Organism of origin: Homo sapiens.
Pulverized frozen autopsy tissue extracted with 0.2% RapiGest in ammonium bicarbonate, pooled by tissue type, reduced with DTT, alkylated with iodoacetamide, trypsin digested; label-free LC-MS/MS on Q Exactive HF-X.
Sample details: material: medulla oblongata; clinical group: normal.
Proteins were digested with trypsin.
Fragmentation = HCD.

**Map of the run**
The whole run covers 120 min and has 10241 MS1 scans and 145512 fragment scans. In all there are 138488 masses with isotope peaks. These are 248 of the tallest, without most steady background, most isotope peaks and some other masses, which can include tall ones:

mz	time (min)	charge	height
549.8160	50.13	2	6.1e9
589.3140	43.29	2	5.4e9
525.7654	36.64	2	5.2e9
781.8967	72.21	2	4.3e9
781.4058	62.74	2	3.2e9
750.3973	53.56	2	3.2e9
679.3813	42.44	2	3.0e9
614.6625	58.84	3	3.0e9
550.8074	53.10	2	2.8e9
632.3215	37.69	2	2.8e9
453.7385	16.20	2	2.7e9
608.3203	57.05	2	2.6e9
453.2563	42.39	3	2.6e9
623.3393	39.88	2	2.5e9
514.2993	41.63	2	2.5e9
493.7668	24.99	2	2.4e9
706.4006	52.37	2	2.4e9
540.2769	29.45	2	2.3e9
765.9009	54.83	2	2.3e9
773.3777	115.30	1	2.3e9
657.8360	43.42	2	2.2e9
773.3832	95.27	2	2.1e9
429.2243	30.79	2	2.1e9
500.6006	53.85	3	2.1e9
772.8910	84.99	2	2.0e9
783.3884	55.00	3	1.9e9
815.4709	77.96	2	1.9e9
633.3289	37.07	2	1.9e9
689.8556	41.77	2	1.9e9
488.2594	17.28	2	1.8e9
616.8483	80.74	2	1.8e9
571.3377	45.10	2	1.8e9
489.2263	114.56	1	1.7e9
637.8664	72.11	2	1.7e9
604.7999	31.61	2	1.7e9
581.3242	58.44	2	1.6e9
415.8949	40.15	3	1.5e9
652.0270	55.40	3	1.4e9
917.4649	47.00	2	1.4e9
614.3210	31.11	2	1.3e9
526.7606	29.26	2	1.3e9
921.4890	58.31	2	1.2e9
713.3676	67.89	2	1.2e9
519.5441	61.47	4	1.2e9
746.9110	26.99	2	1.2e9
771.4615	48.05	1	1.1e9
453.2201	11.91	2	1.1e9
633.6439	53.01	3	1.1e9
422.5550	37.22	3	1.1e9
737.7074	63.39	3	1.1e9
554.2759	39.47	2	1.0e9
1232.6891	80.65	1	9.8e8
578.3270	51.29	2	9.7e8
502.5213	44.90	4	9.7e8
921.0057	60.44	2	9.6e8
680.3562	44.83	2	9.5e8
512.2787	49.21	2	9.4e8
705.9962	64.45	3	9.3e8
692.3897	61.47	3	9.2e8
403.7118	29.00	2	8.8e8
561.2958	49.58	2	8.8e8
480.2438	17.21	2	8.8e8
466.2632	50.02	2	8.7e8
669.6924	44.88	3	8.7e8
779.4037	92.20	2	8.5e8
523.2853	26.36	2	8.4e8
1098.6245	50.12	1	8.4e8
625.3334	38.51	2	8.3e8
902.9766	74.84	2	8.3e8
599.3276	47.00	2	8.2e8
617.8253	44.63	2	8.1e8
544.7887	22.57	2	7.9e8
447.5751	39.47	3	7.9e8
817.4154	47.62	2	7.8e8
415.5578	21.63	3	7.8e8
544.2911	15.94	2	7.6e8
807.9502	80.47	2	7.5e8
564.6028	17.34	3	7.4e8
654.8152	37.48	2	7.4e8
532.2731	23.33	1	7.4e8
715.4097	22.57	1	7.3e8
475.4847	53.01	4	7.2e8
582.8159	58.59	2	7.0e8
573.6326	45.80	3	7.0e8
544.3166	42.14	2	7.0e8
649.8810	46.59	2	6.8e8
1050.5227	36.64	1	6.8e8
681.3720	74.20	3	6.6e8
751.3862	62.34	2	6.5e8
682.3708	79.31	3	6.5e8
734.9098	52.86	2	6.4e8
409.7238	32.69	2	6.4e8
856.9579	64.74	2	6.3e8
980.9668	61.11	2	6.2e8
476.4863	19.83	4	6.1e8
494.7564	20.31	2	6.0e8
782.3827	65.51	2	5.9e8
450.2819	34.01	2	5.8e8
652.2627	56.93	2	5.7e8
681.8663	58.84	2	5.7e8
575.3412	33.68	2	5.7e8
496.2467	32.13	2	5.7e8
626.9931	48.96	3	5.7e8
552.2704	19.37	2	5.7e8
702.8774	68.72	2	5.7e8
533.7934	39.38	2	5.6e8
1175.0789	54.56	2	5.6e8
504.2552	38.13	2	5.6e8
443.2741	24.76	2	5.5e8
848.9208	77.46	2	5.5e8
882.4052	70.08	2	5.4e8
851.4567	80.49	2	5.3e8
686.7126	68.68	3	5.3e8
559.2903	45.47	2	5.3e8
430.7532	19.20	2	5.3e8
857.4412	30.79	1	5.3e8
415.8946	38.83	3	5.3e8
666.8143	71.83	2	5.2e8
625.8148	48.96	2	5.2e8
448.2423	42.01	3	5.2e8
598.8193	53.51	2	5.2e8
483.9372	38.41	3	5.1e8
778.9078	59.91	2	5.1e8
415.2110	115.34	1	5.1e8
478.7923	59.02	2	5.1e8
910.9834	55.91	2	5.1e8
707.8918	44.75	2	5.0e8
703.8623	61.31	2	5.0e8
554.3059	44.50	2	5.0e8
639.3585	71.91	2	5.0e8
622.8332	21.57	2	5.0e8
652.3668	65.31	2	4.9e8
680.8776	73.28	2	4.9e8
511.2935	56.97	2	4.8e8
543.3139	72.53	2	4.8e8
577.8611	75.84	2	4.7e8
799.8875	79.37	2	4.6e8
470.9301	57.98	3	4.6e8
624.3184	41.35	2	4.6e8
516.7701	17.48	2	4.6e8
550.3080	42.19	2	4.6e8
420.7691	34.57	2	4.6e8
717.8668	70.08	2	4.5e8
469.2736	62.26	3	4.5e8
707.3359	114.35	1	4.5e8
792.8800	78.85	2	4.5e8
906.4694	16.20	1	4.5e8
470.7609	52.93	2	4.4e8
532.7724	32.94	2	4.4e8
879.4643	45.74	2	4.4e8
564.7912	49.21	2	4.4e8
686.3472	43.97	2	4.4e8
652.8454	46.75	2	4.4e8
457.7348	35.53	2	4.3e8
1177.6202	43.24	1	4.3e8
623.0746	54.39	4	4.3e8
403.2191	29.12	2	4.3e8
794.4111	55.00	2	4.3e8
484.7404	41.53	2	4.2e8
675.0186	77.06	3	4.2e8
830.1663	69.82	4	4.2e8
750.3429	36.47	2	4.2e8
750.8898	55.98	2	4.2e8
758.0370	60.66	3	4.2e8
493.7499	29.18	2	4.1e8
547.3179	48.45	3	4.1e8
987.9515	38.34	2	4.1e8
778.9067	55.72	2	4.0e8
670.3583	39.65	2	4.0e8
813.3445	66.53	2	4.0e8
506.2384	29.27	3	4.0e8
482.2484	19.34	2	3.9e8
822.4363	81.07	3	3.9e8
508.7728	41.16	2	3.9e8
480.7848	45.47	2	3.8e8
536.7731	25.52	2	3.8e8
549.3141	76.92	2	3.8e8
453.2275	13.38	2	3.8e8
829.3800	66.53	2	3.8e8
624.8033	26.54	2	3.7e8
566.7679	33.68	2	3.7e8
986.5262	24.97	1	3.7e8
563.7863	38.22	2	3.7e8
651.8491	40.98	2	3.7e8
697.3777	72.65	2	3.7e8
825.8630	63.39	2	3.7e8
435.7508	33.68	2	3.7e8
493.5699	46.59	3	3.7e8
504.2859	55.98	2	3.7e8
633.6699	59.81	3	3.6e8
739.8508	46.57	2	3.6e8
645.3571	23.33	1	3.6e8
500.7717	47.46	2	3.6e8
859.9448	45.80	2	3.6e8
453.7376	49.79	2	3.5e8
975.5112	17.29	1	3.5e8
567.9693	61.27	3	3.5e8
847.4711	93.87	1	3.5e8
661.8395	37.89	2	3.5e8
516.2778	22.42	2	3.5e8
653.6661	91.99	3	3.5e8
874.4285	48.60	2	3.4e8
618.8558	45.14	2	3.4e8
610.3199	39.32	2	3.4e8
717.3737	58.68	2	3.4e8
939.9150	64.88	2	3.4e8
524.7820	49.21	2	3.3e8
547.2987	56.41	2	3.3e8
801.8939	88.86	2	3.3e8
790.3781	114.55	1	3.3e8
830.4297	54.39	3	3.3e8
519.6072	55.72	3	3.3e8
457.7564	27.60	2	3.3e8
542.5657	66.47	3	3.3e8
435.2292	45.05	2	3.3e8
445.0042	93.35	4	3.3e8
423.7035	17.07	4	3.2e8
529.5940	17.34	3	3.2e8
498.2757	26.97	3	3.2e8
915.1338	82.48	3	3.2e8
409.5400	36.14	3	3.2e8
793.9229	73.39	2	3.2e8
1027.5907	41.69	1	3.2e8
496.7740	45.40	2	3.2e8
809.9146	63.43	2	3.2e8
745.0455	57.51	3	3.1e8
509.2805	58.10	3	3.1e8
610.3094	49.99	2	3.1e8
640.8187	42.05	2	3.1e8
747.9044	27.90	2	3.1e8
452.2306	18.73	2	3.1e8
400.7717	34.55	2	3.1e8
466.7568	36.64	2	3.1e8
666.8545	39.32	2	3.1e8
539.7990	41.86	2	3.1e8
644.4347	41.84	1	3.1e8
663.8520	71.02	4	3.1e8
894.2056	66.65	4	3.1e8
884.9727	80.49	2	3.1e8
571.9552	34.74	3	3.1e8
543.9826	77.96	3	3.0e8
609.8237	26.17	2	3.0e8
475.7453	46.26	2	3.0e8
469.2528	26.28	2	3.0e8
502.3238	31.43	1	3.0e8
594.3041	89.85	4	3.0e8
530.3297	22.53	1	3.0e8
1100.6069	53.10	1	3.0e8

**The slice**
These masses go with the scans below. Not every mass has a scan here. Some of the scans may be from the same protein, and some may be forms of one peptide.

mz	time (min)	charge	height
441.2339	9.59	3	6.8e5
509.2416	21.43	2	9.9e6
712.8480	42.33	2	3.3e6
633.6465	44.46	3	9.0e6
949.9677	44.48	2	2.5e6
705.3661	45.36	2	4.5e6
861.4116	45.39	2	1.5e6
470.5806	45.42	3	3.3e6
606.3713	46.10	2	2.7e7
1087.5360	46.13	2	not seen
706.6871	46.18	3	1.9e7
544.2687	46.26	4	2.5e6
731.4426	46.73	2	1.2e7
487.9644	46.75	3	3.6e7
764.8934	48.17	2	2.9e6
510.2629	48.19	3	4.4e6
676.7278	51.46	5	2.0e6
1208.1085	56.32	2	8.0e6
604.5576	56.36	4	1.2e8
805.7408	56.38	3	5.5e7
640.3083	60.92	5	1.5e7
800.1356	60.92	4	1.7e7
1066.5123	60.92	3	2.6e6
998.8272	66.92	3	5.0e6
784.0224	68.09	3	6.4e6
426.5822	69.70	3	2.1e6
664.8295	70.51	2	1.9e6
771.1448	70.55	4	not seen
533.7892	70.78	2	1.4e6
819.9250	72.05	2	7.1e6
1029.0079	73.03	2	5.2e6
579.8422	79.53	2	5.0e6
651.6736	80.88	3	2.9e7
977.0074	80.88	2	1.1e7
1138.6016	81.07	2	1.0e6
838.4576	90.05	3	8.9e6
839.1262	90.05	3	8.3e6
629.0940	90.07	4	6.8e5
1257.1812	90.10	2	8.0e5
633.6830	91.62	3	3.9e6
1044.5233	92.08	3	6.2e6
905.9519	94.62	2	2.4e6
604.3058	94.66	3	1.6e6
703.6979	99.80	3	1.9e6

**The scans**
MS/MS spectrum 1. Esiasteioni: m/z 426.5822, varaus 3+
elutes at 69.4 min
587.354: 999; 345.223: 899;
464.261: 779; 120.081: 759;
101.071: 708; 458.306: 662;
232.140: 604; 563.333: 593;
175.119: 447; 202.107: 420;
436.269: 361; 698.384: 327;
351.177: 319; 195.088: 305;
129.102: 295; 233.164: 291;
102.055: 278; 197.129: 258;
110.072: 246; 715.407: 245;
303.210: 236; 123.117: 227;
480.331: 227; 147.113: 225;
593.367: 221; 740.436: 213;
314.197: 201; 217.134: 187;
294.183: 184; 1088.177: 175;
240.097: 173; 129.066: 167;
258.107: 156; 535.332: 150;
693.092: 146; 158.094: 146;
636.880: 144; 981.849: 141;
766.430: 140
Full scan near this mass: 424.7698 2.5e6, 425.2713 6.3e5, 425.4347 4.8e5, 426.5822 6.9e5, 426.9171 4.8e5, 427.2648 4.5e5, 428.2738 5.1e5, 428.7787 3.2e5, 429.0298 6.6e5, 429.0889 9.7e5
Best candidate: GHVGLVQELLGR (99%)
From: Ankyrin-2 (ANK2, Q01484)
Assigned peaks:
101.07: Imm-Q
102.06: Imm-E
110.07: Imm-H
158.09: y1-NH3+
175.12: y1+
195.09: b2+
232.14: y2+
240.10: internal QE-H2O
258.11: internal QE
294.18: y5++
345.22: y3+
351.18: b4+
436.27: a5+
458.31: y4+
464.26: b5+
535.33: a6+
563.33: b6+
587.35: y5+
698.38: y6-NH3+
715.41: y6+

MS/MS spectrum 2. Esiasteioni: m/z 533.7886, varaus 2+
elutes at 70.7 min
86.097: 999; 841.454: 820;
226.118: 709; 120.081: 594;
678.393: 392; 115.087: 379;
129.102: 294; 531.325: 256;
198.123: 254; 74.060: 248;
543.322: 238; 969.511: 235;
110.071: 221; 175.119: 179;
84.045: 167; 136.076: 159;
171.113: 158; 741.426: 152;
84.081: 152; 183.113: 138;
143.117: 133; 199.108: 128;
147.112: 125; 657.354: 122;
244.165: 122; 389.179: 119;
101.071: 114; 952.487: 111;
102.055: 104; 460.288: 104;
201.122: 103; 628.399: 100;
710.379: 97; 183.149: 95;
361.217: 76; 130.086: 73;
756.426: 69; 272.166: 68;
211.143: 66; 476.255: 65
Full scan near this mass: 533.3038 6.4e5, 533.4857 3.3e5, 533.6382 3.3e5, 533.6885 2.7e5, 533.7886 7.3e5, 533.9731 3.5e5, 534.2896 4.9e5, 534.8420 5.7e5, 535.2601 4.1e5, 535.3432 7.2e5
Best candidate: PQYFAVVSR (99%)
From: Ankyrin-2 (ANK2, Q01484) (or a close relative)
Assigned peaks:
84.05: Imm-Q-NH3
101.07: Imm-Q
120.08: Imm-F
136.08: Imm-Y
143.12: internal AV-CO
171.11: internal AV
175.12: y1+
198.12: a2+
226.12: b2+
361.22: y3+
389.18: b3+
460.29: y4+
476.26: y8-H2O++
531.33: y5+
678.39: y6+
841.45: y7+
952.49: y8-NH3+
969.51: y8+

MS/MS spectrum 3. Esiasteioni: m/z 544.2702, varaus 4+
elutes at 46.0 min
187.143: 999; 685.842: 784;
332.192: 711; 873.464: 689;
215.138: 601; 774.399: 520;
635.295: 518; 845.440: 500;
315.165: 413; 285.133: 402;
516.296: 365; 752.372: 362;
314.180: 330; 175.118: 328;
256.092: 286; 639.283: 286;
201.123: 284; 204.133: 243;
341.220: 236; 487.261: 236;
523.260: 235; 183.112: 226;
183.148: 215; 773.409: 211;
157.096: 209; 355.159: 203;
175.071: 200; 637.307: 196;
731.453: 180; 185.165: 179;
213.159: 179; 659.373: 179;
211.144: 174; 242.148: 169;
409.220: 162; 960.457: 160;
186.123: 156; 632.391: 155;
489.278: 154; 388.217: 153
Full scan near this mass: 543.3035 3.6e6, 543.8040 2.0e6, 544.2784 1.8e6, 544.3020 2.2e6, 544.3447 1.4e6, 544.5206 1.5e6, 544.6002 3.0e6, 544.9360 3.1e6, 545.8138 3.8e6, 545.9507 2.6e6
Best candidate: FHPEQLITGKEDAANNYAR (90%)
From: Tubulin alpha-1A chain (TUBA1A, Q71U36) (or a close relative)
Assigned peaks:
175.12: y1+
285.13: b2+
409.22: y3+
523.26: y4+
637.31: y5+
639.28: b5+
752.37: b6+

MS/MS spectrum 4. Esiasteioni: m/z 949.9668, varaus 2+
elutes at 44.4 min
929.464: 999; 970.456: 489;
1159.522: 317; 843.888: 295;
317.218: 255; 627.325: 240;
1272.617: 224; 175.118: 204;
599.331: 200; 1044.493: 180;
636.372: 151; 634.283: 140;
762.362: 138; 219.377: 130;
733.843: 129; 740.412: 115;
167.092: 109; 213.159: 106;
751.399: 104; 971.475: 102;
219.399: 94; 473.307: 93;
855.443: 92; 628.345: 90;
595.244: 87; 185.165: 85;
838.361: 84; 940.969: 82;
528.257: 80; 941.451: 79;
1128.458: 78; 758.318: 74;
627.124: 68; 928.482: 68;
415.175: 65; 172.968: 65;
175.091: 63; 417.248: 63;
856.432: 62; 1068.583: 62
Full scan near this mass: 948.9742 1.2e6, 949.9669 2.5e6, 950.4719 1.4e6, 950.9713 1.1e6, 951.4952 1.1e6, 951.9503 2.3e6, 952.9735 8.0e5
Best candidate: IVYGH(+57.02)LDDPASQEIER (90%)
From: Aconitate hydratase, mitochondrial (ACO2, Q99798)
Assigned peaks:
175.12: y1+
185.17: a2+
213.16: b2+
415.18: internal YGH(+57.02)
417.25: y3+
528.26: internal YGH(+57.02)L
599.33: a5+
627.33: b5+
733.84: y12++
740.41: b6+
762.36: y13++
843.89: y14++
855.44: b7+
929.46: y8+
940.97: precursor-H2O++
941.45: precursor-NH3++
970.46: b8+
1044.49: y9+
1159.52: y10+
1272.62: y11+

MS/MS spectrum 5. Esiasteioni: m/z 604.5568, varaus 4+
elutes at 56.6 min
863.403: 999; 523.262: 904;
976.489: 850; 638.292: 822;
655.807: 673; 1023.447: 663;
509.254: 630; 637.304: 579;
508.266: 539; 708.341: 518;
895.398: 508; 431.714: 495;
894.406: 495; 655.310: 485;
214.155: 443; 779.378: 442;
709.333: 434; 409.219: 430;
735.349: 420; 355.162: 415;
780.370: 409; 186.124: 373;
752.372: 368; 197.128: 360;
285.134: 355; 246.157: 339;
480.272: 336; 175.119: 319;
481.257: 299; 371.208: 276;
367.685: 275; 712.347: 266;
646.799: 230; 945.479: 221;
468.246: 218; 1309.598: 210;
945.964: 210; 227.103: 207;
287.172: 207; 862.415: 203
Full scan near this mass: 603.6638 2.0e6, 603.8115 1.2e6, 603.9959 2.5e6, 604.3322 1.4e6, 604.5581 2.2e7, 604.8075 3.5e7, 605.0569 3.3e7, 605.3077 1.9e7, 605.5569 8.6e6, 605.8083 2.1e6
Compared with scan 3, this peptide measures about 241.15 Da heavier. Shared peaks include scan 3's y1+, y3+, y4+ and y5+.
Best candidate: QLFHPEQLITGKEDAANNYAR (99%)
From: Tubulin alpha-1A chain (TUBA1A, Q71U36) (or a close relative)
Assigned peaks:
175.12: y1+
186.12: internal GK
214.16: a2+
227.10: internal PE
246.16: y2+
285.13: internal FH
287.17: internal TGK
355.16: internal PEQ
367.69: b6-H2O++
371.21: b3-H2O+
409.22: y3+
431.71: b7-H2O++
468.25: internal PEQL
508.27: b4-H2O+
509.25: b4-NH3+
523.26: y4+
637.30: y5+
646.80: y12-NH3++
655.31: y12++
655.81: y12++ isotope
708.34: y6+
735.35: b6-NH3+
752.37: b6+
779.38: y7+
862.42: b7-H2O+
863.40: b7-NH3+
894.41: y8+
945.48: y17++
976.49: b8-NH3+
1023.45: y9+

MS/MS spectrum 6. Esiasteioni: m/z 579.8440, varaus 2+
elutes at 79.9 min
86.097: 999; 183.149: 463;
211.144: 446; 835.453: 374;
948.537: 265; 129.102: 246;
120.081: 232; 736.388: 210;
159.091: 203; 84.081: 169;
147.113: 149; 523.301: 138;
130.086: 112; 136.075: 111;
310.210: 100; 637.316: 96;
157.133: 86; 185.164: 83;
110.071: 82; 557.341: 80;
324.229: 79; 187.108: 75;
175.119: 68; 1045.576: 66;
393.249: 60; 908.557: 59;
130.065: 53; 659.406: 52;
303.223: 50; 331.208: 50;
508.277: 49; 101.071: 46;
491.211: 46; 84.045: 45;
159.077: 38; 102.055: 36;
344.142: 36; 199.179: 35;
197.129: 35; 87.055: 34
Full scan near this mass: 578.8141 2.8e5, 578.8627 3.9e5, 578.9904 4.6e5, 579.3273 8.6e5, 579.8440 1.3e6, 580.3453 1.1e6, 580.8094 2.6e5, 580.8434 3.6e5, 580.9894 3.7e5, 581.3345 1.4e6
Best candidate: LPLVVEDFVK (99%)
From: Glutamine amidotransferase-like class 1 domain-containing protein 1 (GATD1, Q8NB37)
Assigned peaks:
84.05: Imm-E-H2O
84.08: Imm-K-NH3
86.10: Imm-L/I
102.06: Imm-E
120.08: Imm-F
129.10: y1-H2O+
130.09: y1-NH3+
147.11: y1+
183.15: a2+
211.14: b2+
310.21: internal PLV
324.23: b3+
344.14: internal VED
393.25: y3+
491.21: internal VEDF
508.28: y4+
523.30: y9++
637.32: y5+
736.39: y6+
835.45: y7+
948.54: y8+
1045.58: y9+

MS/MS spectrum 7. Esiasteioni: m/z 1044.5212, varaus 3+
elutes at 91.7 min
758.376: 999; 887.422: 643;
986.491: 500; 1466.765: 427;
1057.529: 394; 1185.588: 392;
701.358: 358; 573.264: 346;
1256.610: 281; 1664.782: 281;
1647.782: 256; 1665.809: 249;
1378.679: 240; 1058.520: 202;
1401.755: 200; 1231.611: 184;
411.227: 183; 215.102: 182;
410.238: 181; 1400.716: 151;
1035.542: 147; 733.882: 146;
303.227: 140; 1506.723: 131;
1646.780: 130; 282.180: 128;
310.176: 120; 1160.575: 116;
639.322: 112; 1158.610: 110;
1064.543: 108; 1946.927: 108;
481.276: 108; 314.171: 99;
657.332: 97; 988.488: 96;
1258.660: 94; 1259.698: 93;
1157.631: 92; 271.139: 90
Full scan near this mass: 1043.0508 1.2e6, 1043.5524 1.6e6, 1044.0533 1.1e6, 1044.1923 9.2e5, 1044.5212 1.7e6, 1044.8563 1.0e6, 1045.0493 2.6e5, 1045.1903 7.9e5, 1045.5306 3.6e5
Best candidate: DVVFNYLHATAFQGTPLAQAVEGPSENVR selected as M+1 (70%); DVVFNYLHATAFQ(+0.98)GTPLAQAVEGPSENVR (15%)
The extra dalton could be deamidation or an isotope peak.
From: Cytochrome b-c1 complex subunit 1, mitochondrial (UQCRC1, P31930)
Assigned peaks under the best match:
215.10: b2+
271.14: internal AQA
282.18: internal PLA
314.17: b3+
410.24: internal PLAQ
481.28: internal PLAQA
701.36: y6+
733.88: y14++
758.38: y7+
887.42: y8+
986.49: y9+
988.49: b8+
1057.53: y10+
1160.58: b10+
1185.59: y11+
1231.61: b11+
1256.61: y12+
1378.68: b12+
1466.77: y14+
1506.72: b13+
1646.78: b15-H2O+
1647.78: b15-NH3+

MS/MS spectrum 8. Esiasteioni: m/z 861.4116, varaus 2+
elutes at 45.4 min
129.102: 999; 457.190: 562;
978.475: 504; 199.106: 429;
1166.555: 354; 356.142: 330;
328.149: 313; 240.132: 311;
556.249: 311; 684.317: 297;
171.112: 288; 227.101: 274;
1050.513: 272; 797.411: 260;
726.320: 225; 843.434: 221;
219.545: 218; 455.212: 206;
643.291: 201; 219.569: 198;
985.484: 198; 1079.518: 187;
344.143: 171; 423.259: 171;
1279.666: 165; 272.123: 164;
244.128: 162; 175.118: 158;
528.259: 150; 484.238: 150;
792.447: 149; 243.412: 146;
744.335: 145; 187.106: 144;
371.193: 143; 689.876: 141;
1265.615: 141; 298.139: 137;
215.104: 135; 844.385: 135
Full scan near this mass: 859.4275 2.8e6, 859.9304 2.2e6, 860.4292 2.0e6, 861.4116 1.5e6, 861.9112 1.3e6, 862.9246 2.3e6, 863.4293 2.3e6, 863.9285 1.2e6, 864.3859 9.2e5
Best candidate: TPEEVSTPAEEEKLY (99%)
From: Ankyrin-2 (ANK2, Q01484)
Assigned peaks:
171.11: a2+
199.11: b2+
298.14: internal PAE
328.15: b3+
356.14: internal PEE
423.26: y3+
455.21: internal PEEV
457.19: b4+
643.29: b6+
684.32: internal PAEEEK
726.32: b7-H2O+
744.34: b7+
978.48: y8+
1079.52: y9+
1166.56: y10+
1265.62: y11+

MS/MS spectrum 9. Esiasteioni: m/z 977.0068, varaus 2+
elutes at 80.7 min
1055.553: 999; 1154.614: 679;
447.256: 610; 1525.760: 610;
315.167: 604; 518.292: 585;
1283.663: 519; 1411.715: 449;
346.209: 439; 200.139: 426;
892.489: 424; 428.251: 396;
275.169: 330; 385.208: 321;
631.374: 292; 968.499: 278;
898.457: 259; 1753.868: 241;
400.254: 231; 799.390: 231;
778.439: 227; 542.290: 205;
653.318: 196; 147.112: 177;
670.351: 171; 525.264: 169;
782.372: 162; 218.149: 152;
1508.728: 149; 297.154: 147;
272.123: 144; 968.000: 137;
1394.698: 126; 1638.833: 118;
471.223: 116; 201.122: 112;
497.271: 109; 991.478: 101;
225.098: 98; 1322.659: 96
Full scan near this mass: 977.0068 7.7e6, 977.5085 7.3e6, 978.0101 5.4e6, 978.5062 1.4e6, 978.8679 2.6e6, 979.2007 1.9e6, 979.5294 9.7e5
Best candidate: AKDINQEVYNFLATAGAK (99%)
From: Aconitate hydratase, mitochondrial (ACO2, Q99798)
Assigned peaks:
147.11: y1+
200.14: b2+
201.12: y2-NH3+
218.15: y2+
275.17: y3+
297.15: b3-H2O+
315.17: b3+
346.21: y4+
400.25: a4+
428.25: b4+
447.26: y5+
518.29: y6+
525.26: b5-NH3+
542.29: b5+
631.37: y7+
653.32: b6-NH3+
670.35: b6+
778.44: y8+
782.37: b7-NH3+
799.39: b7+
892.49: y9+
898.46: b8+
968.00: precursor-H2O++
968.50: precursor-NH3++
1055.55: y10+
1154.61: y11+
1283.66: y12+
1394.70: y13-NH3+
1411.72: y13+
1508.73: y14-NH3+
1525.76: y14+
1638.83: y15+
1753.87: y16+

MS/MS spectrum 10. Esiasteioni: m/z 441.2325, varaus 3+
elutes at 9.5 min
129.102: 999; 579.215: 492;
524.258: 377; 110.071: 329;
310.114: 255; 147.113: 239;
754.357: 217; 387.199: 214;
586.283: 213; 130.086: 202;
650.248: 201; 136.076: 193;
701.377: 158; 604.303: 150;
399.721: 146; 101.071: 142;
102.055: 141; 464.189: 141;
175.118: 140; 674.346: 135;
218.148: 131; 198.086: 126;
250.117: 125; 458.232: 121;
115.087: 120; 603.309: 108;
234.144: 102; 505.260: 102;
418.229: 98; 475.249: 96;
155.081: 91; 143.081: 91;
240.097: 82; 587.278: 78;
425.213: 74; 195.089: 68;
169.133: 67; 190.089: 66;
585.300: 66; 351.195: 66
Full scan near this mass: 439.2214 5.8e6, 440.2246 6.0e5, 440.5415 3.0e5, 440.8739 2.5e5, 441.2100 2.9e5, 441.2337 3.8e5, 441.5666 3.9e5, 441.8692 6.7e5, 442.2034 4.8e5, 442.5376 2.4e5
Best candidate: TERHPPVSPSSK (99%)
From: Ankyrin-2 (ANK2, Q01484)
Assigned peaks:
102.06: Imm-E
110.07: Imm-H
129.10: y1-H2O+
130.09: y1-NH3+
147.11: y1+
234.14: y2+
351.20: y7++
387.20: b3+
399.72: y8++
418.23: y4+
505.26: y5+
524.26: b4+
701.38: y7+

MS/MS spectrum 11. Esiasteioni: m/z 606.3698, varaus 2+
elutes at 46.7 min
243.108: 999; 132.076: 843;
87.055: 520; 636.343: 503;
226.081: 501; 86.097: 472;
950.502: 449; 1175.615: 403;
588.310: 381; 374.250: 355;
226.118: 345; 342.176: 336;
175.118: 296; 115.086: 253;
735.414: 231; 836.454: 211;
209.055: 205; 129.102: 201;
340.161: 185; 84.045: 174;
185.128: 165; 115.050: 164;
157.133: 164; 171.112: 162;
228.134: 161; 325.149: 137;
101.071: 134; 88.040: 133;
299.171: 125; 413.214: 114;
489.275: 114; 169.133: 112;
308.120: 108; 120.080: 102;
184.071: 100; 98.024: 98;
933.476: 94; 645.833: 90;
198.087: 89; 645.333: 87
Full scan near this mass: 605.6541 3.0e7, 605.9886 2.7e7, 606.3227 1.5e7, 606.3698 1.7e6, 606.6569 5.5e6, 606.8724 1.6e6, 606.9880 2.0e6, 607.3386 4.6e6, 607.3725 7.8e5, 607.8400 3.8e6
Best candidate: PVDKLTIQGLK (60%); anything else (40%)
From: Aconitate hydratase, mitochondrial (ACO2, Q99798), if the peptide is right
Assigned peaks:
84.05: Imm-Q-NH3
86.10: Imm-L/I
88.04: Imm-D
101.07: Imm-Q
129.10: y1-H2O+
169.13: a2+

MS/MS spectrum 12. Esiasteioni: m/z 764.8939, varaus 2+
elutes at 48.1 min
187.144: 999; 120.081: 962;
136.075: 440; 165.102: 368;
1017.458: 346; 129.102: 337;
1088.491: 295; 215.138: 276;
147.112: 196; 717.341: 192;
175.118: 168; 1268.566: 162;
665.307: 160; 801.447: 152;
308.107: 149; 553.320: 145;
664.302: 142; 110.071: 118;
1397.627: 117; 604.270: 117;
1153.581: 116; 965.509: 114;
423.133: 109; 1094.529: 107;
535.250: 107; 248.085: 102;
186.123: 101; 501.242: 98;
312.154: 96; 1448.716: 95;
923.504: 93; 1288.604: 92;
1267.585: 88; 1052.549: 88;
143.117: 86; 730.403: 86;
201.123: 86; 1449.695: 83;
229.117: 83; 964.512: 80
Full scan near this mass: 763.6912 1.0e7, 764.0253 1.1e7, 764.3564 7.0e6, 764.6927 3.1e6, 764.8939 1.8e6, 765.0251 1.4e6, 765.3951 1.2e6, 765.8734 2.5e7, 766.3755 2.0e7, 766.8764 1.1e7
Best candidate: LDFTEEQIHQIR (90%)
From: Ankyrin-2 (ANK2, Q01484)
Assigned peaks:
110.07: Imm-H
120.08: Imm-F
175.12: y1+
201.12: a2+
229.12: b2+
553.32: y4+
923.50: y7+
1052.55: y8+
1153.58: y9+

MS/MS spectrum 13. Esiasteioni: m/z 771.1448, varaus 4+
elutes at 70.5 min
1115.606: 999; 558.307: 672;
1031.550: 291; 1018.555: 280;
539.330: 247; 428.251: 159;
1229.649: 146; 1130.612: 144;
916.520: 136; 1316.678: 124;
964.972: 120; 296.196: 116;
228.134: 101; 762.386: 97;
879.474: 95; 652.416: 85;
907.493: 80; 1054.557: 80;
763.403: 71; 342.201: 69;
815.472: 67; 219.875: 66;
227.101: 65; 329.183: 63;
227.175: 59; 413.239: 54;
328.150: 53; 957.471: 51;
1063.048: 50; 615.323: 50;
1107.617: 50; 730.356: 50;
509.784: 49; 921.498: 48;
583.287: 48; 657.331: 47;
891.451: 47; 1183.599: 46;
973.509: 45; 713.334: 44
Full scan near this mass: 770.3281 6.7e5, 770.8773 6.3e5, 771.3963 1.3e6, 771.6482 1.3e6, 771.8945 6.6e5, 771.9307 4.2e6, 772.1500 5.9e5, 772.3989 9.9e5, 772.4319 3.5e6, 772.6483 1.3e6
Best candidate: QQPTQFINPETPGYVGFANLPN(+0.98)QVHRK (25%); QQPTQFINPETPGYVGFANLPNQ(+0.98)VHRK (15%); anything else (60%)
Too few site-determining ions to place the modification firmly.
From: Septin-2 (SEPTIN2, Q15019), if the peptide is right
Assigned peaks under the best match:
583.29: b5+
713.33: b6-NH3+
730.36: b6+
879.47: y7+
957.47: b8+
1063.05: y19++

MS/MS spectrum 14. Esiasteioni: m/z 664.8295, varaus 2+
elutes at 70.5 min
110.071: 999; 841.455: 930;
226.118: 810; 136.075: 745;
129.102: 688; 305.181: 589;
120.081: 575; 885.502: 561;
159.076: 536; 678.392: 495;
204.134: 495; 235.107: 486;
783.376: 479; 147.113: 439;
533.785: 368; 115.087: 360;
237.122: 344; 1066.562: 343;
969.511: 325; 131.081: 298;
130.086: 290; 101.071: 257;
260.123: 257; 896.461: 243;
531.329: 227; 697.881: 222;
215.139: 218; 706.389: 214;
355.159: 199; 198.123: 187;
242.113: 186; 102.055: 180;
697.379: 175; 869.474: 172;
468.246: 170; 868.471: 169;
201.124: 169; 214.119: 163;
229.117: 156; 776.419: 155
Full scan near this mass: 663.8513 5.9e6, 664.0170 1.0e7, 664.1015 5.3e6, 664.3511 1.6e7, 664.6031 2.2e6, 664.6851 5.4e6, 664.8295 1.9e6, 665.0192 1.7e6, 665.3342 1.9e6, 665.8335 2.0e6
Relative to scan 2, this peptide measures about 262.08 Da heavier. Recurring here: that scan's y5+, y6+, y7+ and y8+.
Best candidate: DFPQYFAVVSR (90%)
From: Ankyrin-2 (ANK2, Q01484) (or a close relative)
Assigned peaks:
101.07: Imm-Q
120.08: Imm-F
136.08: Imm-Y
235.11: a2+
531.33: y5+
533.79: y9++
678.39: y6+
841.46: y7+
969.51: y8+
1066.56: y9+

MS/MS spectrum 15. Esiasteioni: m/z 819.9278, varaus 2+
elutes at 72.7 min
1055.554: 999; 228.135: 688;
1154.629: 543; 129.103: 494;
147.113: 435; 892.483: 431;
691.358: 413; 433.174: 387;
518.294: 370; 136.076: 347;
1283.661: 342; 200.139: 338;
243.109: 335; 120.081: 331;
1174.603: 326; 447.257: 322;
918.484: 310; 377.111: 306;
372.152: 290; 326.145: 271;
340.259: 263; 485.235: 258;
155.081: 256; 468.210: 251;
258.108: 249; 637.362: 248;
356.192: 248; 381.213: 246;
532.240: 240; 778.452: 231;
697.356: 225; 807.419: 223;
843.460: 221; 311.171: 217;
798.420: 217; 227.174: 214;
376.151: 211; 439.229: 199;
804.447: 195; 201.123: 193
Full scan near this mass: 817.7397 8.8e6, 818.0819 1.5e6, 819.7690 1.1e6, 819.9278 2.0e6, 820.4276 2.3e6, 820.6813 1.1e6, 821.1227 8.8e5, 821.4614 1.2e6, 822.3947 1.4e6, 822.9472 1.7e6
Relative to scan 9, the neutral mass is about 314.16 Da lighter. Recurring here: that scan's y1+, y5+, y6+, y8+, y9+, y10+, y11+ and y12+. Shifted by that mass: that scan's b5+ to 228.14 (b2+ here), b6+ to 356.19 (b3+ here), b7+ to 485.24 (b4+ here).
Best candidate: INQEVYNFLATAGAK (99%)
From: Aconitate hydratase, mitochondrial (ACO2, Q99798)
Assigned peaks:
120.08: Imm-F
129.10: y1-H2O+
136.08: Imm-Y
147.11: y1+
200.14: a2+
201.12: y2-NH3+
228.14: b2+
243.11: internal NQ
258.11: internal QE
356.19: b3+
372.15: internal NQE
381.21: y8-NH3++
447.26: y5+
468.21: b4-NH3+
485.24: b4+
518.29: y6+
697.36: y13-H2O++
778.45: y8+
892.48: y9+
1055.55: y10+
1154.63: y11+
1174.60: b10-H2O+
1283.66: y12+

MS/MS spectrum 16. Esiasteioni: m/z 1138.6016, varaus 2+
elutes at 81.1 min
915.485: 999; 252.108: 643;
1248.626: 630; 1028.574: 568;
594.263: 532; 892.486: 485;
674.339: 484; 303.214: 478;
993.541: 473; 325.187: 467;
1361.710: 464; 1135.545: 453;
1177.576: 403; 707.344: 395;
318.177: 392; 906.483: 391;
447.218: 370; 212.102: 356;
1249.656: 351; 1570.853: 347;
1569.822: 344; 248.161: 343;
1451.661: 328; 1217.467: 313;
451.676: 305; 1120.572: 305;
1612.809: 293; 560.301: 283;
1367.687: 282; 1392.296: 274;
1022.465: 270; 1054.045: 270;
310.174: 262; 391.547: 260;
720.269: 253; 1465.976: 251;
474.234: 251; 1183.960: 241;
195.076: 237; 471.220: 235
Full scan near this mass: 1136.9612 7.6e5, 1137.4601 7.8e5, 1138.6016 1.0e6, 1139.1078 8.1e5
Best candidate: GH(+57.02)LDNISNNLLIGAINIENGK (45%); (+57.02)-GHLDNISNNLLIGAINIENGK (25%); anything else (30%)
Too few site-determining ions to place the modification firmly.
From: Aconitate hydratase, mitochondrial (ACO2, Q99798), if the peptide is right
Assigned peaks under the best match:
252.11: b2+
318.18: y3+
447.22: y4+
471.22: internal NIEN
560.30: y5+
594.26: b5+
674.34: y6+
707.34: b6+
906.48: b17-H2O++
915.49: y9+
1022.47: b9+
1028.57: y10+
1135.55: b10+
1248.63: b11+
1361.71: b12+

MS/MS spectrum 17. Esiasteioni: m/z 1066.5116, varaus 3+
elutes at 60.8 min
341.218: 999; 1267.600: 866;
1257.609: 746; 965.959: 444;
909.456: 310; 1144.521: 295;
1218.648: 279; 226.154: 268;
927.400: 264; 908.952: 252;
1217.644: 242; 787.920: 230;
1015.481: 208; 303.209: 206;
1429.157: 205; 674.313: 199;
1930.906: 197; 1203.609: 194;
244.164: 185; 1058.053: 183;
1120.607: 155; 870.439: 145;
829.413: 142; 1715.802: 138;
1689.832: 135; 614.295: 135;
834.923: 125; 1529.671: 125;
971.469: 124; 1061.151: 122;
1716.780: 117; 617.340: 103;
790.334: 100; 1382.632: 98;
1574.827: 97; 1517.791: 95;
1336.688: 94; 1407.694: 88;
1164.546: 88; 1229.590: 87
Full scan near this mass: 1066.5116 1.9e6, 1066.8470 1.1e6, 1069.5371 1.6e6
Best candidate: FRLEAPDADELPKGEFDPGQDTYQHPPK (90%)
From: Aconitate hydratase, mitochondrial (ACO2, Q99798)
Assigned peaks:
226.15: y2-H2O+
244.16: y2+
341.22: y3+
617.34: b5+
674.31: internal PKGEFD
829.41: b7+
834.92: b15++
870.44: y7+
965.96: b17++
1015.48: b9+
1144.52: b10+
1164.55: b21++
1257.61: b11+
1267.60: y11+
1382.63: y12+
1429.16: b25++
1529.67: y13+
1930.91: b17+

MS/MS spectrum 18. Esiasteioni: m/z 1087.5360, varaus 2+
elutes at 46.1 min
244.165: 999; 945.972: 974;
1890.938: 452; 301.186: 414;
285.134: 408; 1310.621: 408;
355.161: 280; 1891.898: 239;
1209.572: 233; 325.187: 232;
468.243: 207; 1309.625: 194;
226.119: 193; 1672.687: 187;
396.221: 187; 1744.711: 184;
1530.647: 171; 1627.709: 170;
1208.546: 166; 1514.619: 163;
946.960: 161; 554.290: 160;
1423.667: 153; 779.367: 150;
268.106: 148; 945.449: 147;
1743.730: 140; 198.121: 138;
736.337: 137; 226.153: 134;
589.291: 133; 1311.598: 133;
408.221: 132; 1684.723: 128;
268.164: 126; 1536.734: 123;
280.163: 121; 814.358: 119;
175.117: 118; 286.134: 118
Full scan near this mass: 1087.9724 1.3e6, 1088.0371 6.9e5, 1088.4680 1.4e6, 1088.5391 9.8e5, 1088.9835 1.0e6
Best candidate: FHPEQLITGKEDAANNYAR (90%)
From: Tubulin alpha-1A chain (TUBA1A, Q71U36) (or a close relative)
Assigned peaks:
175.12: y1+
285.13: b2+
779.37: y7+
945.45: y17++
1208.55: y11+
1309.63: y12+

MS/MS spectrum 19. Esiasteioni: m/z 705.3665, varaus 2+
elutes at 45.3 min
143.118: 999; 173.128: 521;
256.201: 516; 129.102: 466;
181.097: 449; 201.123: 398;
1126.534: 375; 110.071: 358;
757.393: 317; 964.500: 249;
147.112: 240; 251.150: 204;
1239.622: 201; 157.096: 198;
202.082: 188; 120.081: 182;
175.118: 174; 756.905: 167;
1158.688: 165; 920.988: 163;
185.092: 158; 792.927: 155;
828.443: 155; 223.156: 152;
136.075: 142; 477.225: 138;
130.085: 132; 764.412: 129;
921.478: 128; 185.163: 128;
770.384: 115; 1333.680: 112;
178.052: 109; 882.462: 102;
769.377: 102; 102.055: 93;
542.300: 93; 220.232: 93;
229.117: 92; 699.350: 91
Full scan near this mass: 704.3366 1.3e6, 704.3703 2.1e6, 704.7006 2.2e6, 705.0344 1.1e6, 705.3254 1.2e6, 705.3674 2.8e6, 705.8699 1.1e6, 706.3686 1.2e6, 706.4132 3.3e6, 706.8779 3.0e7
Best candidate: (+57.02)-ILDEIEEHNIK (85%); anything else (15%)
From: Septin-2 (SEPTIN2, Q15019)
Assigned peaks:
102.06: Imm-E
110.07: Imm-H
129.10: y1-H2O+
130.09: y1-NH3+
143.12: a1+
147.11: y1+
256.20: a2+
769.38: y6+
770.38: b6+
882.46: y7+
1126.53: y9+
1239.62: y10+

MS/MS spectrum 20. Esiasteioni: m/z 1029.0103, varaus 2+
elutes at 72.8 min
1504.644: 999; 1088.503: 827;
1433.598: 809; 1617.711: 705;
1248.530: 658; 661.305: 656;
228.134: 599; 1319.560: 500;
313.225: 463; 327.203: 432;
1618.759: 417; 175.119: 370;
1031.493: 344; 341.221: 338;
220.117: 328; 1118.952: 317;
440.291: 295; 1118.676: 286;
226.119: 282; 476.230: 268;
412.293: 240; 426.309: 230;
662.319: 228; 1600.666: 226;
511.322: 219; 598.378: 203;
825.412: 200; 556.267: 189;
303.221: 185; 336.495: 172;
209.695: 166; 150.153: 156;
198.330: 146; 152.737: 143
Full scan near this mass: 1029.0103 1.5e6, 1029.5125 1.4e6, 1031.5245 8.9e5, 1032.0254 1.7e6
Best candidate: LGGIVLANAC(+57.02)GPC(+57.02)IGQWDR (99%)
From: Aconitate hydratase, mitochondrial (ACO2, Q99798)
Assigned peaks:
175.12: y1+
228.13: b3+
313.23: a4+
327.20: internal GGIV
341.22: b4+
412.29: a5+
440.29: b5+
476.23: y3+
661.31: y5+
1031.49: y8+
1088.50: y9+
1248.53: y10+
1319.56: y11+
1433.60: y12+
1504.64: y13+
1617.71: y14+

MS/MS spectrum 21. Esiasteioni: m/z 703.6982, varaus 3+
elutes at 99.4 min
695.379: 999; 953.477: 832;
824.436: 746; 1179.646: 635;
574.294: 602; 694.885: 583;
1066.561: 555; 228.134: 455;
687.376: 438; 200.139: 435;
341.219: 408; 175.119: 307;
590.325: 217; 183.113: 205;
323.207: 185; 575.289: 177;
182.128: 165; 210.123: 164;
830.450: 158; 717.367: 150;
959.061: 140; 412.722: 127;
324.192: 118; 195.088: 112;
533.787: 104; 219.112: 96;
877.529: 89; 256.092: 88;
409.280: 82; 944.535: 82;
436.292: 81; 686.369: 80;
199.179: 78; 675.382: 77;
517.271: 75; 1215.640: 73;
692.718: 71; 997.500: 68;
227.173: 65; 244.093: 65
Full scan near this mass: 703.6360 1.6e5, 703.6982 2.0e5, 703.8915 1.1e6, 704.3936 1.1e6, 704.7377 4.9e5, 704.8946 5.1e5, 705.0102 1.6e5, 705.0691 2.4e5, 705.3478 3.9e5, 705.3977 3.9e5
Best candidate: DMNASAIQVLIEHIGNLDR (90%)
From: Clathrin heavy chain 2 (CLTCL1, P53675)
Assigned peaks:
175.12: y1+
199.18: internal LI-CO
200.14: internal QV-CO
227.17: internal LI
228.13: internal QV
341.22: internal IQV
412.72: y7++
517.27: y4+
533.79: y9++
574.29: y5+
590.33: y10++
687.38: y6+
694.89: y12-H2O++
695.38: y12-NH3++
824.44: y7+
953.48: y8+
1066.56: y9+
1179.65: y10+

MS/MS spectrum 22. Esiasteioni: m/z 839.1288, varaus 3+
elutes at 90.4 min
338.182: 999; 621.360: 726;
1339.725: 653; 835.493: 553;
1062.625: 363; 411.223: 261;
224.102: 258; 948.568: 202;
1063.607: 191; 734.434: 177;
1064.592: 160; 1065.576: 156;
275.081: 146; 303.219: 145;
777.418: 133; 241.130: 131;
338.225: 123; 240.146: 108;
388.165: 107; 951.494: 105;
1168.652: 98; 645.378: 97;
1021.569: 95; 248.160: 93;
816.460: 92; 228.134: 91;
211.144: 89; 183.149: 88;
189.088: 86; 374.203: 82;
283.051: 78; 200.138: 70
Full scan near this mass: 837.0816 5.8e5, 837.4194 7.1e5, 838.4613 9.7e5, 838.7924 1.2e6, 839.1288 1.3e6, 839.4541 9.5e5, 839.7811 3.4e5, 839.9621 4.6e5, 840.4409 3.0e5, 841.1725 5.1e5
Best candidate: STRGLVHQAIC(+57.02)NLNITLPIYTK selected as M+3 (50%); STRGLVHQ(+0.98)AIC(+57.02)NLNITLPIYTK selected as M+2 (30%); STRGLVHQAIC(+57.02)N(+0.98)LNITLPIYTK selected as M+2 (5%)
The extra dalton could be deamidation or an isotope peak.
From: Ankyrin-2 (ANK2, Q01484)
Assigned peaks under the best match:
183.15: internal LP-CO
189.09: b2+
200.14: internal NL-CO
211.14: internal LP
228.13: internal NL
248.16: y2+
275.08: internal C(+57.02)N
388.17: internal IC(+57.02)N
411.22: y3+
621.36: y5+
645.38: y11++
734.43: y6+
835.49: y7+
948.57: y8+
1062.63: y9+
1063.61: b10+

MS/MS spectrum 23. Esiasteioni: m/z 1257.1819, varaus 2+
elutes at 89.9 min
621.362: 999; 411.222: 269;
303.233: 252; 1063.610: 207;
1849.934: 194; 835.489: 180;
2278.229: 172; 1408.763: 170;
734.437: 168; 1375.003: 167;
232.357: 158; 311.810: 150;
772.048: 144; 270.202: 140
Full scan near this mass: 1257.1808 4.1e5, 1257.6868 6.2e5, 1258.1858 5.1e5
Best candidate: STRGLVHQAIC(+57.02)N(+0.98)LNITLPIYTK (35%); STRGLVHQAIC(+57.02)NLN(+0.98)ITLPIYTK (15%); STRGLVHQAIC(+57.02)NLNITLPIYTK selected as M+1 (10%); anything else (40%)
The extra dalton could be deamidation or an isotope peak.
From: Ankyrin-2 (ANK2, Q01484), if the peptide is right
Assigned peaks under the best match:
411.22: y3+
621.36: y5+
734.44: y6+
835.49: y7+
1063.61: b10+

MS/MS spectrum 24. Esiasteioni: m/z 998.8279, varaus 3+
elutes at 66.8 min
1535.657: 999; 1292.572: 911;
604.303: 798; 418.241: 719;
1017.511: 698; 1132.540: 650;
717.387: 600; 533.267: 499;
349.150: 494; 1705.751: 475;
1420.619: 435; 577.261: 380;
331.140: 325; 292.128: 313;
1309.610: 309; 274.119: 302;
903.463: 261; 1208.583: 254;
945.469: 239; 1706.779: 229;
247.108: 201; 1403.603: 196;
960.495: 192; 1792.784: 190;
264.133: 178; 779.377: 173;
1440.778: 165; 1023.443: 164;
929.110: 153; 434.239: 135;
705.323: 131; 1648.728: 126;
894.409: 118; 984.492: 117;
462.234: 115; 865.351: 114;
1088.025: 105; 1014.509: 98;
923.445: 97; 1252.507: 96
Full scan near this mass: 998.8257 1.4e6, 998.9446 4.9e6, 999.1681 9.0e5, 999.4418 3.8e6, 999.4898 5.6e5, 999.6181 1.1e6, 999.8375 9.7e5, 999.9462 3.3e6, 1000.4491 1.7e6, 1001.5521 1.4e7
Best candidate: TGTYRQ(+0.98)LFHPEQLITGKEDAANNYAR (20%); TGTYRQLFHPEQLITGKEDAANNYAR selected as M+1 (15%); TGTYR(+0.98)QLFHPEQLITGKEDAANNYAR (10%); anything else (55%)
From: Tubulin alpha-1A chain (TUBA1A, Q71U36) (or a close relative), if the peptide is right
Assigned peaks under the best match:
779.38: y7+
894.41: y8+
945.47: y17++
1023.44: y9+
1292.57: y12-NH3+
1309.61: y12+

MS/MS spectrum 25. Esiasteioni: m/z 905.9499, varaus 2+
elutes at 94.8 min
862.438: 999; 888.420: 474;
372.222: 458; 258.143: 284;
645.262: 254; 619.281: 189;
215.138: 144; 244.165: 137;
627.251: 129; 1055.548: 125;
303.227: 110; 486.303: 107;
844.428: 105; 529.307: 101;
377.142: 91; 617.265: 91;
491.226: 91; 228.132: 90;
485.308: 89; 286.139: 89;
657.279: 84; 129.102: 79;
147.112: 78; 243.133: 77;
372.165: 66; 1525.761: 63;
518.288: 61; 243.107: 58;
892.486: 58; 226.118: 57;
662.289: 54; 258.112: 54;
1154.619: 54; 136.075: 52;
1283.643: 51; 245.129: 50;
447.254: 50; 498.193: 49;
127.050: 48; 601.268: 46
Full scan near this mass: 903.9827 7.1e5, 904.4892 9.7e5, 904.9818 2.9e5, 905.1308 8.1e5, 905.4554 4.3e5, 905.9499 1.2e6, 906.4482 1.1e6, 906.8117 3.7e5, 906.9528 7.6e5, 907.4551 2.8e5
Compared with scan 9, this peptide measures about 142.11 Da lighter. Recurring here: that scan's y1+, y5+, y6+, y9+, y10+, y11+, y12+ and y14+. Moved by the same mass: that scan's b4+ to 286.14 (b2+ here), b7+ to 657.28 (b5+ here).
Best candidate: (+57.02)-DINQEVYNFLATAGAK (60%); D(+57.02)INQEVYNFLATAGAK (10%); anything else (30%)
Too few site-determining ions to place the modification firmly.
From: Aconitate hydratase, mitochondrial (ACO2, Q99798), if the peptide is right
Assigned peaks under the best match:
129.10: y1-H2O+
136.08: Imm-Y
147.11: y1+
258.14: a2+
286.14: b2+
447.25: y5+
518.29: y6+
657.28: b5+
892.49: y9+
1055.55: y10+
1154.62: y11+
1283.64: y12+
1525.76: y14+

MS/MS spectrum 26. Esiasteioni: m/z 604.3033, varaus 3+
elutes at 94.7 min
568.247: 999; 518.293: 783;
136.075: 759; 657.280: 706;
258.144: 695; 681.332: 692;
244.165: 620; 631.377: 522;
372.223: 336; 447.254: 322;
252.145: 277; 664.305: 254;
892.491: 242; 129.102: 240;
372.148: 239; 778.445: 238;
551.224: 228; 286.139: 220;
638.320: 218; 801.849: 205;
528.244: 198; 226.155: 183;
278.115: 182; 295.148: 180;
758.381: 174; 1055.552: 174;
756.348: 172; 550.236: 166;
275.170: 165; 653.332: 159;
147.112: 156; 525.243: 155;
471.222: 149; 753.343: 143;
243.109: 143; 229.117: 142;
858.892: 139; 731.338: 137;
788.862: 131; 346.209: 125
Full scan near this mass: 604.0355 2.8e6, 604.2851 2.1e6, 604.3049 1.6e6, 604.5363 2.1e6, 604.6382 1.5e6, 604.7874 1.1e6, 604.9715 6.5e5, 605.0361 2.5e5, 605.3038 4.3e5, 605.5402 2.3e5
Compared with scan 9, the neutral mass is about 142.11 Da lighter. Recurring here: that scan's y3+, y4+, y5+, y6+, y7+, y8+, y9+ and y10+. Moved by the same mass: scan 9's b4+ to 286.14 (b2+ here), b6+ to 528.24 (b4+ here), b7+ to 657.28 (b5+ here), b8+ to 756.35 (b6+ here).
Best candidate: (+57.02)-DINQEVYNFLATAGAK (60%); anything else (40%)
From: Aconitate hydratase, mitochondrial (ACO2, Q99798), if the peptide is right
Assigned peaks:
129.10: y1-H2O+
136.08: Imm-Y
147.11: y1+
229.12: internal EV
243.11: internal NQ
258.14: a2+
275.17: y3+
278.12: internal YN
286.14: b2+
346.21: y4+
372.15: internal NQE
447.25: y5+
471.22: internal NQEV
518.29: y6+
528.24: b4+
631.38: y7+
657.28: b5+
756.35: b6+
778.45: y8+
892.49: y9+
1055.55: y10+

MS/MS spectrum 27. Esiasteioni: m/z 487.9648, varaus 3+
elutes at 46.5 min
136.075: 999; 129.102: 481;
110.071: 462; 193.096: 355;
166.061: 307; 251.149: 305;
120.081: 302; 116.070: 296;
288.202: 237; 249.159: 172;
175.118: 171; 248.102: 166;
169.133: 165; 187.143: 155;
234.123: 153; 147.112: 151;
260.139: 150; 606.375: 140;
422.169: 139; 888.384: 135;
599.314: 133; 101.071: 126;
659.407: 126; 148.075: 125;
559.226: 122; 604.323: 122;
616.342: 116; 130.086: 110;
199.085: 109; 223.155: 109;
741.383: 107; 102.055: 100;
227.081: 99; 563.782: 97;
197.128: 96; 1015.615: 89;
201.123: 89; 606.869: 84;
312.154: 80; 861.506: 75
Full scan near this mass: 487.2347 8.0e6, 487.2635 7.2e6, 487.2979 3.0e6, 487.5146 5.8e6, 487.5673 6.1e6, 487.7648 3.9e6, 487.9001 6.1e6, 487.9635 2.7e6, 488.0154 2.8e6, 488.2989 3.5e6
Best candidate: IHPVDKLTIQGLK (90%)
From: Aconitate hydratase, mitochondrial (ACO2, Q99798)
Assigned peaks:
101.07: Imm-Q
110.07: Imm-H
129.10: y1-H2O+
130.09: y1-NH3+
147.11: y1+
223.16: a2+
251.15: b2+
606.38: y11++
659.41: y6+
1015.62: y9+

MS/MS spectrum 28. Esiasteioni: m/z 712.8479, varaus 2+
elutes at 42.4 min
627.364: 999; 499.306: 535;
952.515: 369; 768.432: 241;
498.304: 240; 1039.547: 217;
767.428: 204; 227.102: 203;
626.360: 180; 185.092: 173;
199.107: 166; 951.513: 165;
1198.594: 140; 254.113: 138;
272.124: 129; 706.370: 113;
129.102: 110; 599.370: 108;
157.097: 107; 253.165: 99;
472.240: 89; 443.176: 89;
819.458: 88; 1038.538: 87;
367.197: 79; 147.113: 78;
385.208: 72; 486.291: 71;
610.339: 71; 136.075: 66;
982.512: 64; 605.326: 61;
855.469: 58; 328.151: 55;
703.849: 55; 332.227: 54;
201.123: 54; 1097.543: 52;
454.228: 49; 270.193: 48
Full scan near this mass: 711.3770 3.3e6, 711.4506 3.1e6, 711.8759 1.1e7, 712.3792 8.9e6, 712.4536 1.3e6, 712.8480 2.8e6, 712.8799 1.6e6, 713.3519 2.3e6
Best candidate: PETDYLTGTDGKK (99%)
From: Aconitate hydratase, mitochondrial (ACO2, Q99798)
Assigned peaks:
129.10: y1-H2O+
136.08: Imm-Y
147.11: y1+
199.11: a2+
227.10: b2+
328.15: b3+
332.23: y3+
443.18: b4+
605.33: y6+
703.85: precursor-H2O++
706.37: y7+
819.46: y8+
982.51: y9+
1097.54: y10+
1198.59: y11+

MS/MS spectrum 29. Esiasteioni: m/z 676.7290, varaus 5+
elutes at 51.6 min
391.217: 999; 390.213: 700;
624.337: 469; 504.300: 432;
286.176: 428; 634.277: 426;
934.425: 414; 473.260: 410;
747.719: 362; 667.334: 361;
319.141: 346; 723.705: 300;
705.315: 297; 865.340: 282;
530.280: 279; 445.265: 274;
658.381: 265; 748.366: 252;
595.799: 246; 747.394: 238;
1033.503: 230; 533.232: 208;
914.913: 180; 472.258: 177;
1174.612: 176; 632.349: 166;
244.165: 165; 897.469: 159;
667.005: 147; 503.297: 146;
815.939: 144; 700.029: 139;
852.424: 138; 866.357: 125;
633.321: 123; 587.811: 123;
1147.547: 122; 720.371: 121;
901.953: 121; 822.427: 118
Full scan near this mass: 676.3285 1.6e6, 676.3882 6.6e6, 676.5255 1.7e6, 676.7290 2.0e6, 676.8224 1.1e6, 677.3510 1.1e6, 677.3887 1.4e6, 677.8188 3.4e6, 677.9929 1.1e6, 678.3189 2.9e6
Best candidate: ILQHFHSESKPIC(+57.02)AVGHGVAALC(+57.02)C(+57.02)ATNEDR selected as M+2 (85%); anything else (15%)
From: Glutamine amidotransferase-like class 1 domain-containing protein 1 (GATD1, Q8NB37)
Assigned peaks:
473.26: b12+++
533.23: y4+
595.80: b10-NH3++
634.28: y5+
667.01: b18+++
667.33: b18+++ isotope
700.03: b19+++
705.32: y6+
723.71: b20+++
747.39: b21+++
865.34: y7+

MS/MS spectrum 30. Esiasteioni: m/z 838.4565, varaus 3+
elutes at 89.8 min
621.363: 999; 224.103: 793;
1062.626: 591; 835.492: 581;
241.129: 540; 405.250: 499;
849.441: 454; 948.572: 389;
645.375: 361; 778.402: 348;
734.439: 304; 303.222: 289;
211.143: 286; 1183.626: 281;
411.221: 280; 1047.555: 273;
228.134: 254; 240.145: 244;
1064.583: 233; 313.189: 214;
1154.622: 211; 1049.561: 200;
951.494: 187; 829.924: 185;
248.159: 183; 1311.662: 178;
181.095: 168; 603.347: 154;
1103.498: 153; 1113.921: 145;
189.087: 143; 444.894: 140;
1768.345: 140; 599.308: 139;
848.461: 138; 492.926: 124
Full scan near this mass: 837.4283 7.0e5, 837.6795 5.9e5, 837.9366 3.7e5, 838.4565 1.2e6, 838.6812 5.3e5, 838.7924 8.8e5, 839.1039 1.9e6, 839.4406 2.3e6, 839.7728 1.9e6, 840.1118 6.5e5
Best candidate: STRGLVHQ(+0.98)AIC(+57.02)NLNITLPIYTK (90%)
From: Ankyrin-2 (ANK2, Q01484)
Assigned peaks:
189.09: b2+
211.14: internal LP
228.13: internal NL
248.16: y2+
411.22: y3+
603.35: y5-H2O+
621.36: y5+
645.38: y11++
734.44: y6+
835.49: y7+
948.57: y8+
951.49: b9+
1047.56: b10-NH3+
1062.63: y9+
1064.58: b10+
1154.62: y20-NH3++

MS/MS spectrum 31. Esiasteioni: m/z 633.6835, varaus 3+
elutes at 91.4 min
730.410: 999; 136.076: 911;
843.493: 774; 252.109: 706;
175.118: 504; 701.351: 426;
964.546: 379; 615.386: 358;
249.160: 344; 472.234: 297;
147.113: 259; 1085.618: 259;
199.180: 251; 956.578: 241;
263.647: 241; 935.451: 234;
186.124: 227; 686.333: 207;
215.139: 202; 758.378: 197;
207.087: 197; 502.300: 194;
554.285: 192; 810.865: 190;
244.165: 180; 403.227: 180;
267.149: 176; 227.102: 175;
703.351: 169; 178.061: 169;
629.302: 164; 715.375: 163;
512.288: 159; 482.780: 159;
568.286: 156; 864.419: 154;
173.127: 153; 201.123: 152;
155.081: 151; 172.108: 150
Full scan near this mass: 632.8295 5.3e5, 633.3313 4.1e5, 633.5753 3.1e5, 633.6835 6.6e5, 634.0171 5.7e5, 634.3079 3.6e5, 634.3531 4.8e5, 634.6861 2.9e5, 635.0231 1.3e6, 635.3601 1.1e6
Best candidate: (+57.02)-GHYTIGKEIIDLVLDR (50%); GH(+57.02)YTIGKEIIDLVLDR (25%); anything else (25%)
Too few site-determining ions to place the modification firmly.
From: Tubulin alpha-1A chain (TUBA1A, Q71U36) (or a close relative), if the peptide is right
Assigned peaks under the best match:
136.08: Imm-Y
175.12: y1+
186.12: internal GK
215.14: internal TI
252.11: b2+
403.23: y3+
472.23: b8++
502.30: y4+
615.39: y5+
629.30: b5+
686.33: b6+
730.41: y6+
843.49: y7+
956.58: y8+
1085.62: y9+

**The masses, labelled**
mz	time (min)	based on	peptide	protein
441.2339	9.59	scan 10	TERHPPVSPSSK	ANK2
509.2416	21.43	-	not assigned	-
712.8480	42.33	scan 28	PETDYLTGTDGKK	ACO2
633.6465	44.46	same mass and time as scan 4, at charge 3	IVYGH(+57.02)LDDPASQEIER	ACO2
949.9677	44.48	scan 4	IVYGH(+57.02)LDDPASQEIER	ACO2
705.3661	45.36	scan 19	(+57.02)-ILDEIEEHNIK	SEPTIN2
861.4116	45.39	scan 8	TPEEVSTPAEEEKLY	ANK2
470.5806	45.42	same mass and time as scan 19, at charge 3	(+57.02)-ILDEIEEHNIK	SEPTIN2
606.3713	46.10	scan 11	PVDKLTIQGLK (uncertain)	ACO2, if the peptide is right
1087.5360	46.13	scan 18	FHPEQLITGKEDAANNYAR	TUBA1A (or a close relative)
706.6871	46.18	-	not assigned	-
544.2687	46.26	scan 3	FHPEQLITGKEDAANNYAR	TUBA1A (or a close relative)
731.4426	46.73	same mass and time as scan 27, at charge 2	IHPVDKLTIQGLK	ACO2
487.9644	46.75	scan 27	IHPVDKLTIQGLK	ACO2
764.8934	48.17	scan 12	LDFTEEQIHQIR	ANK2
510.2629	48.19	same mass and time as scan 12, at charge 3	LDFTEEQIHQIR	ANK2
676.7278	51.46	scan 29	ILQHFHSESKPIC(+57.02)AVGHGVAALC(+57.02)C(+57.02)ATNEDR selected as M+2	GATD1
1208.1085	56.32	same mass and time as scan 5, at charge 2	QLFHPEQLITGKEDAANNYAR	TUBA1A (or a close relative)
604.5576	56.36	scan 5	QLFHPEQLITGKEDAANNYAR	TUBA1A (or a close relative)
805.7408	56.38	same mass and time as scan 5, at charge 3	QLFHPEQLITGKEDAANNYAR	TUBA1A (or a close relative)
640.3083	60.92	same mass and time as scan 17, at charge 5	FRLEAPDADELPKGEFDPGQDTYQHPPK	ACO2
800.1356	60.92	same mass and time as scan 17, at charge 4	FRLEAPDADELPKGEFDPGQDTYQHPPK	ACO2
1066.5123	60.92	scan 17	FRLEAPDADELPKGEFDPGQDTYQHPPK	ACO2
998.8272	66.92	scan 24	TGTYRQ(+0.98)LFHPEQLITGKEDAANNYAR (only a guess)	TUBA1A (or a close relative), if the peptide is right
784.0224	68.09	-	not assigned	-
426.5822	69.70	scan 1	GHVGLVQELLGR	ANK2
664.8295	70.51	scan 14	DFPQYFAVVSR	ANK2 (or a close relative)
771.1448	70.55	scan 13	QQPTQFINPETPGYVGFANLPN(+0.98)QVHRK (only a guess)	SEPTIN2, if the peptide is right
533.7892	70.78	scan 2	PQYFAVVSR	ANK2 (or a close relative)
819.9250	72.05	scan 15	INQEVYNFLATAGAK	ACO2
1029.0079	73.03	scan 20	LGGIVLANAC(+57.02)GPC(+57.02)IGQWDR	ACO2
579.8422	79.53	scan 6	LPLVVEDFVK	GATD1
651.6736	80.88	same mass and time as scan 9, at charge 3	AKDINQEVYNFLATAGAK	ACO2
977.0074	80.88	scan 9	AKDINQEVYNFLATAGAK	ACO2
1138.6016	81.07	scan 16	GH(+57.02)LDNISNNLLIGAINIENGK (only a guess)	ACO2, if the peptide is right
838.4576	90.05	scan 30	STRGLVHQ(+0.98)AIC(+57.02)NLNITLPIYTK	ANK2
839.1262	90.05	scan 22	STRGLVHQAIC(+57.02)NLNITLPIYTK selected as M+3 (uncertain)	ANK2
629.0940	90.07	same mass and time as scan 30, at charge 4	STRGLVHQ(+0.98)AIC(+57.02)NLNITLPIYTK	ANK2
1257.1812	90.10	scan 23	STRGLVHQAIC(+57.02)N(+0.98)LNITLPIYTK (only a guess)	ANK2, if the peptide is right
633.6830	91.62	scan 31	(+57.02)-GHYTIGKEIIDLVLDR (only a guess)	TUBA1A (or a close relative), if the peptide is right
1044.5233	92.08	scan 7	DVVFNYLHATAFQGTPLAQAVEGPSENVR selected as M+1 (uncertain)	UQCRC1
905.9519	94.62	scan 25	(+57.02)-DINQEVYNFLATAGAK (uncertain)	ACO2, if the peptide is right
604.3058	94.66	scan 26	(+57.02)-DINQEVYNFLATAGAK (uncertain)	ACO2, if the peptide is right
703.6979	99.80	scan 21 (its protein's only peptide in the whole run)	DMNASAIQVLIEHIGNLDR	CLTCL1 (rests on one peptide)

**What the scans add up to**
- Scans 1, 2, 8, 10, 12, 14, 22 and 30: 7 peptides of Ankyrin-2 (ANK2, Q01484). These scans cover residues 75-86, 1146-1156, 1436-1457, 1839-1850, 3591-3602 and 3797-3811 of its 3957 residues. 2 of the peptides could also come from a close relative. Scan 23 may belong here too.
- Scans 3, 5 and 18: 2 peptides of Tubulin alpha-1A chain (TUBA1A, Q71U36). These scans cover residues 85-105 of its 451 residues. Each could also come from a close relative. Scans 24 and 31 may belong here too.
- Scans 4, 9, 15, 17, 20, 27 and 28: 7 peptides of Aconitate hydratase, mitochondrial (ACO2, Q99798). These scans cover residues 69-84, 143-160, 439-457, 509-549 and 718-730 of its 780 residues. Scans 11, 16, 25 and 26 may belong here too.
- Scans 6 and 29: 2 peptides of Glutamine amidotransferase-like class 1 domain-containing protein 1 (GATD1, Q8NB37). These scans cover residues 110-139 and 165-174 of its 220 residues.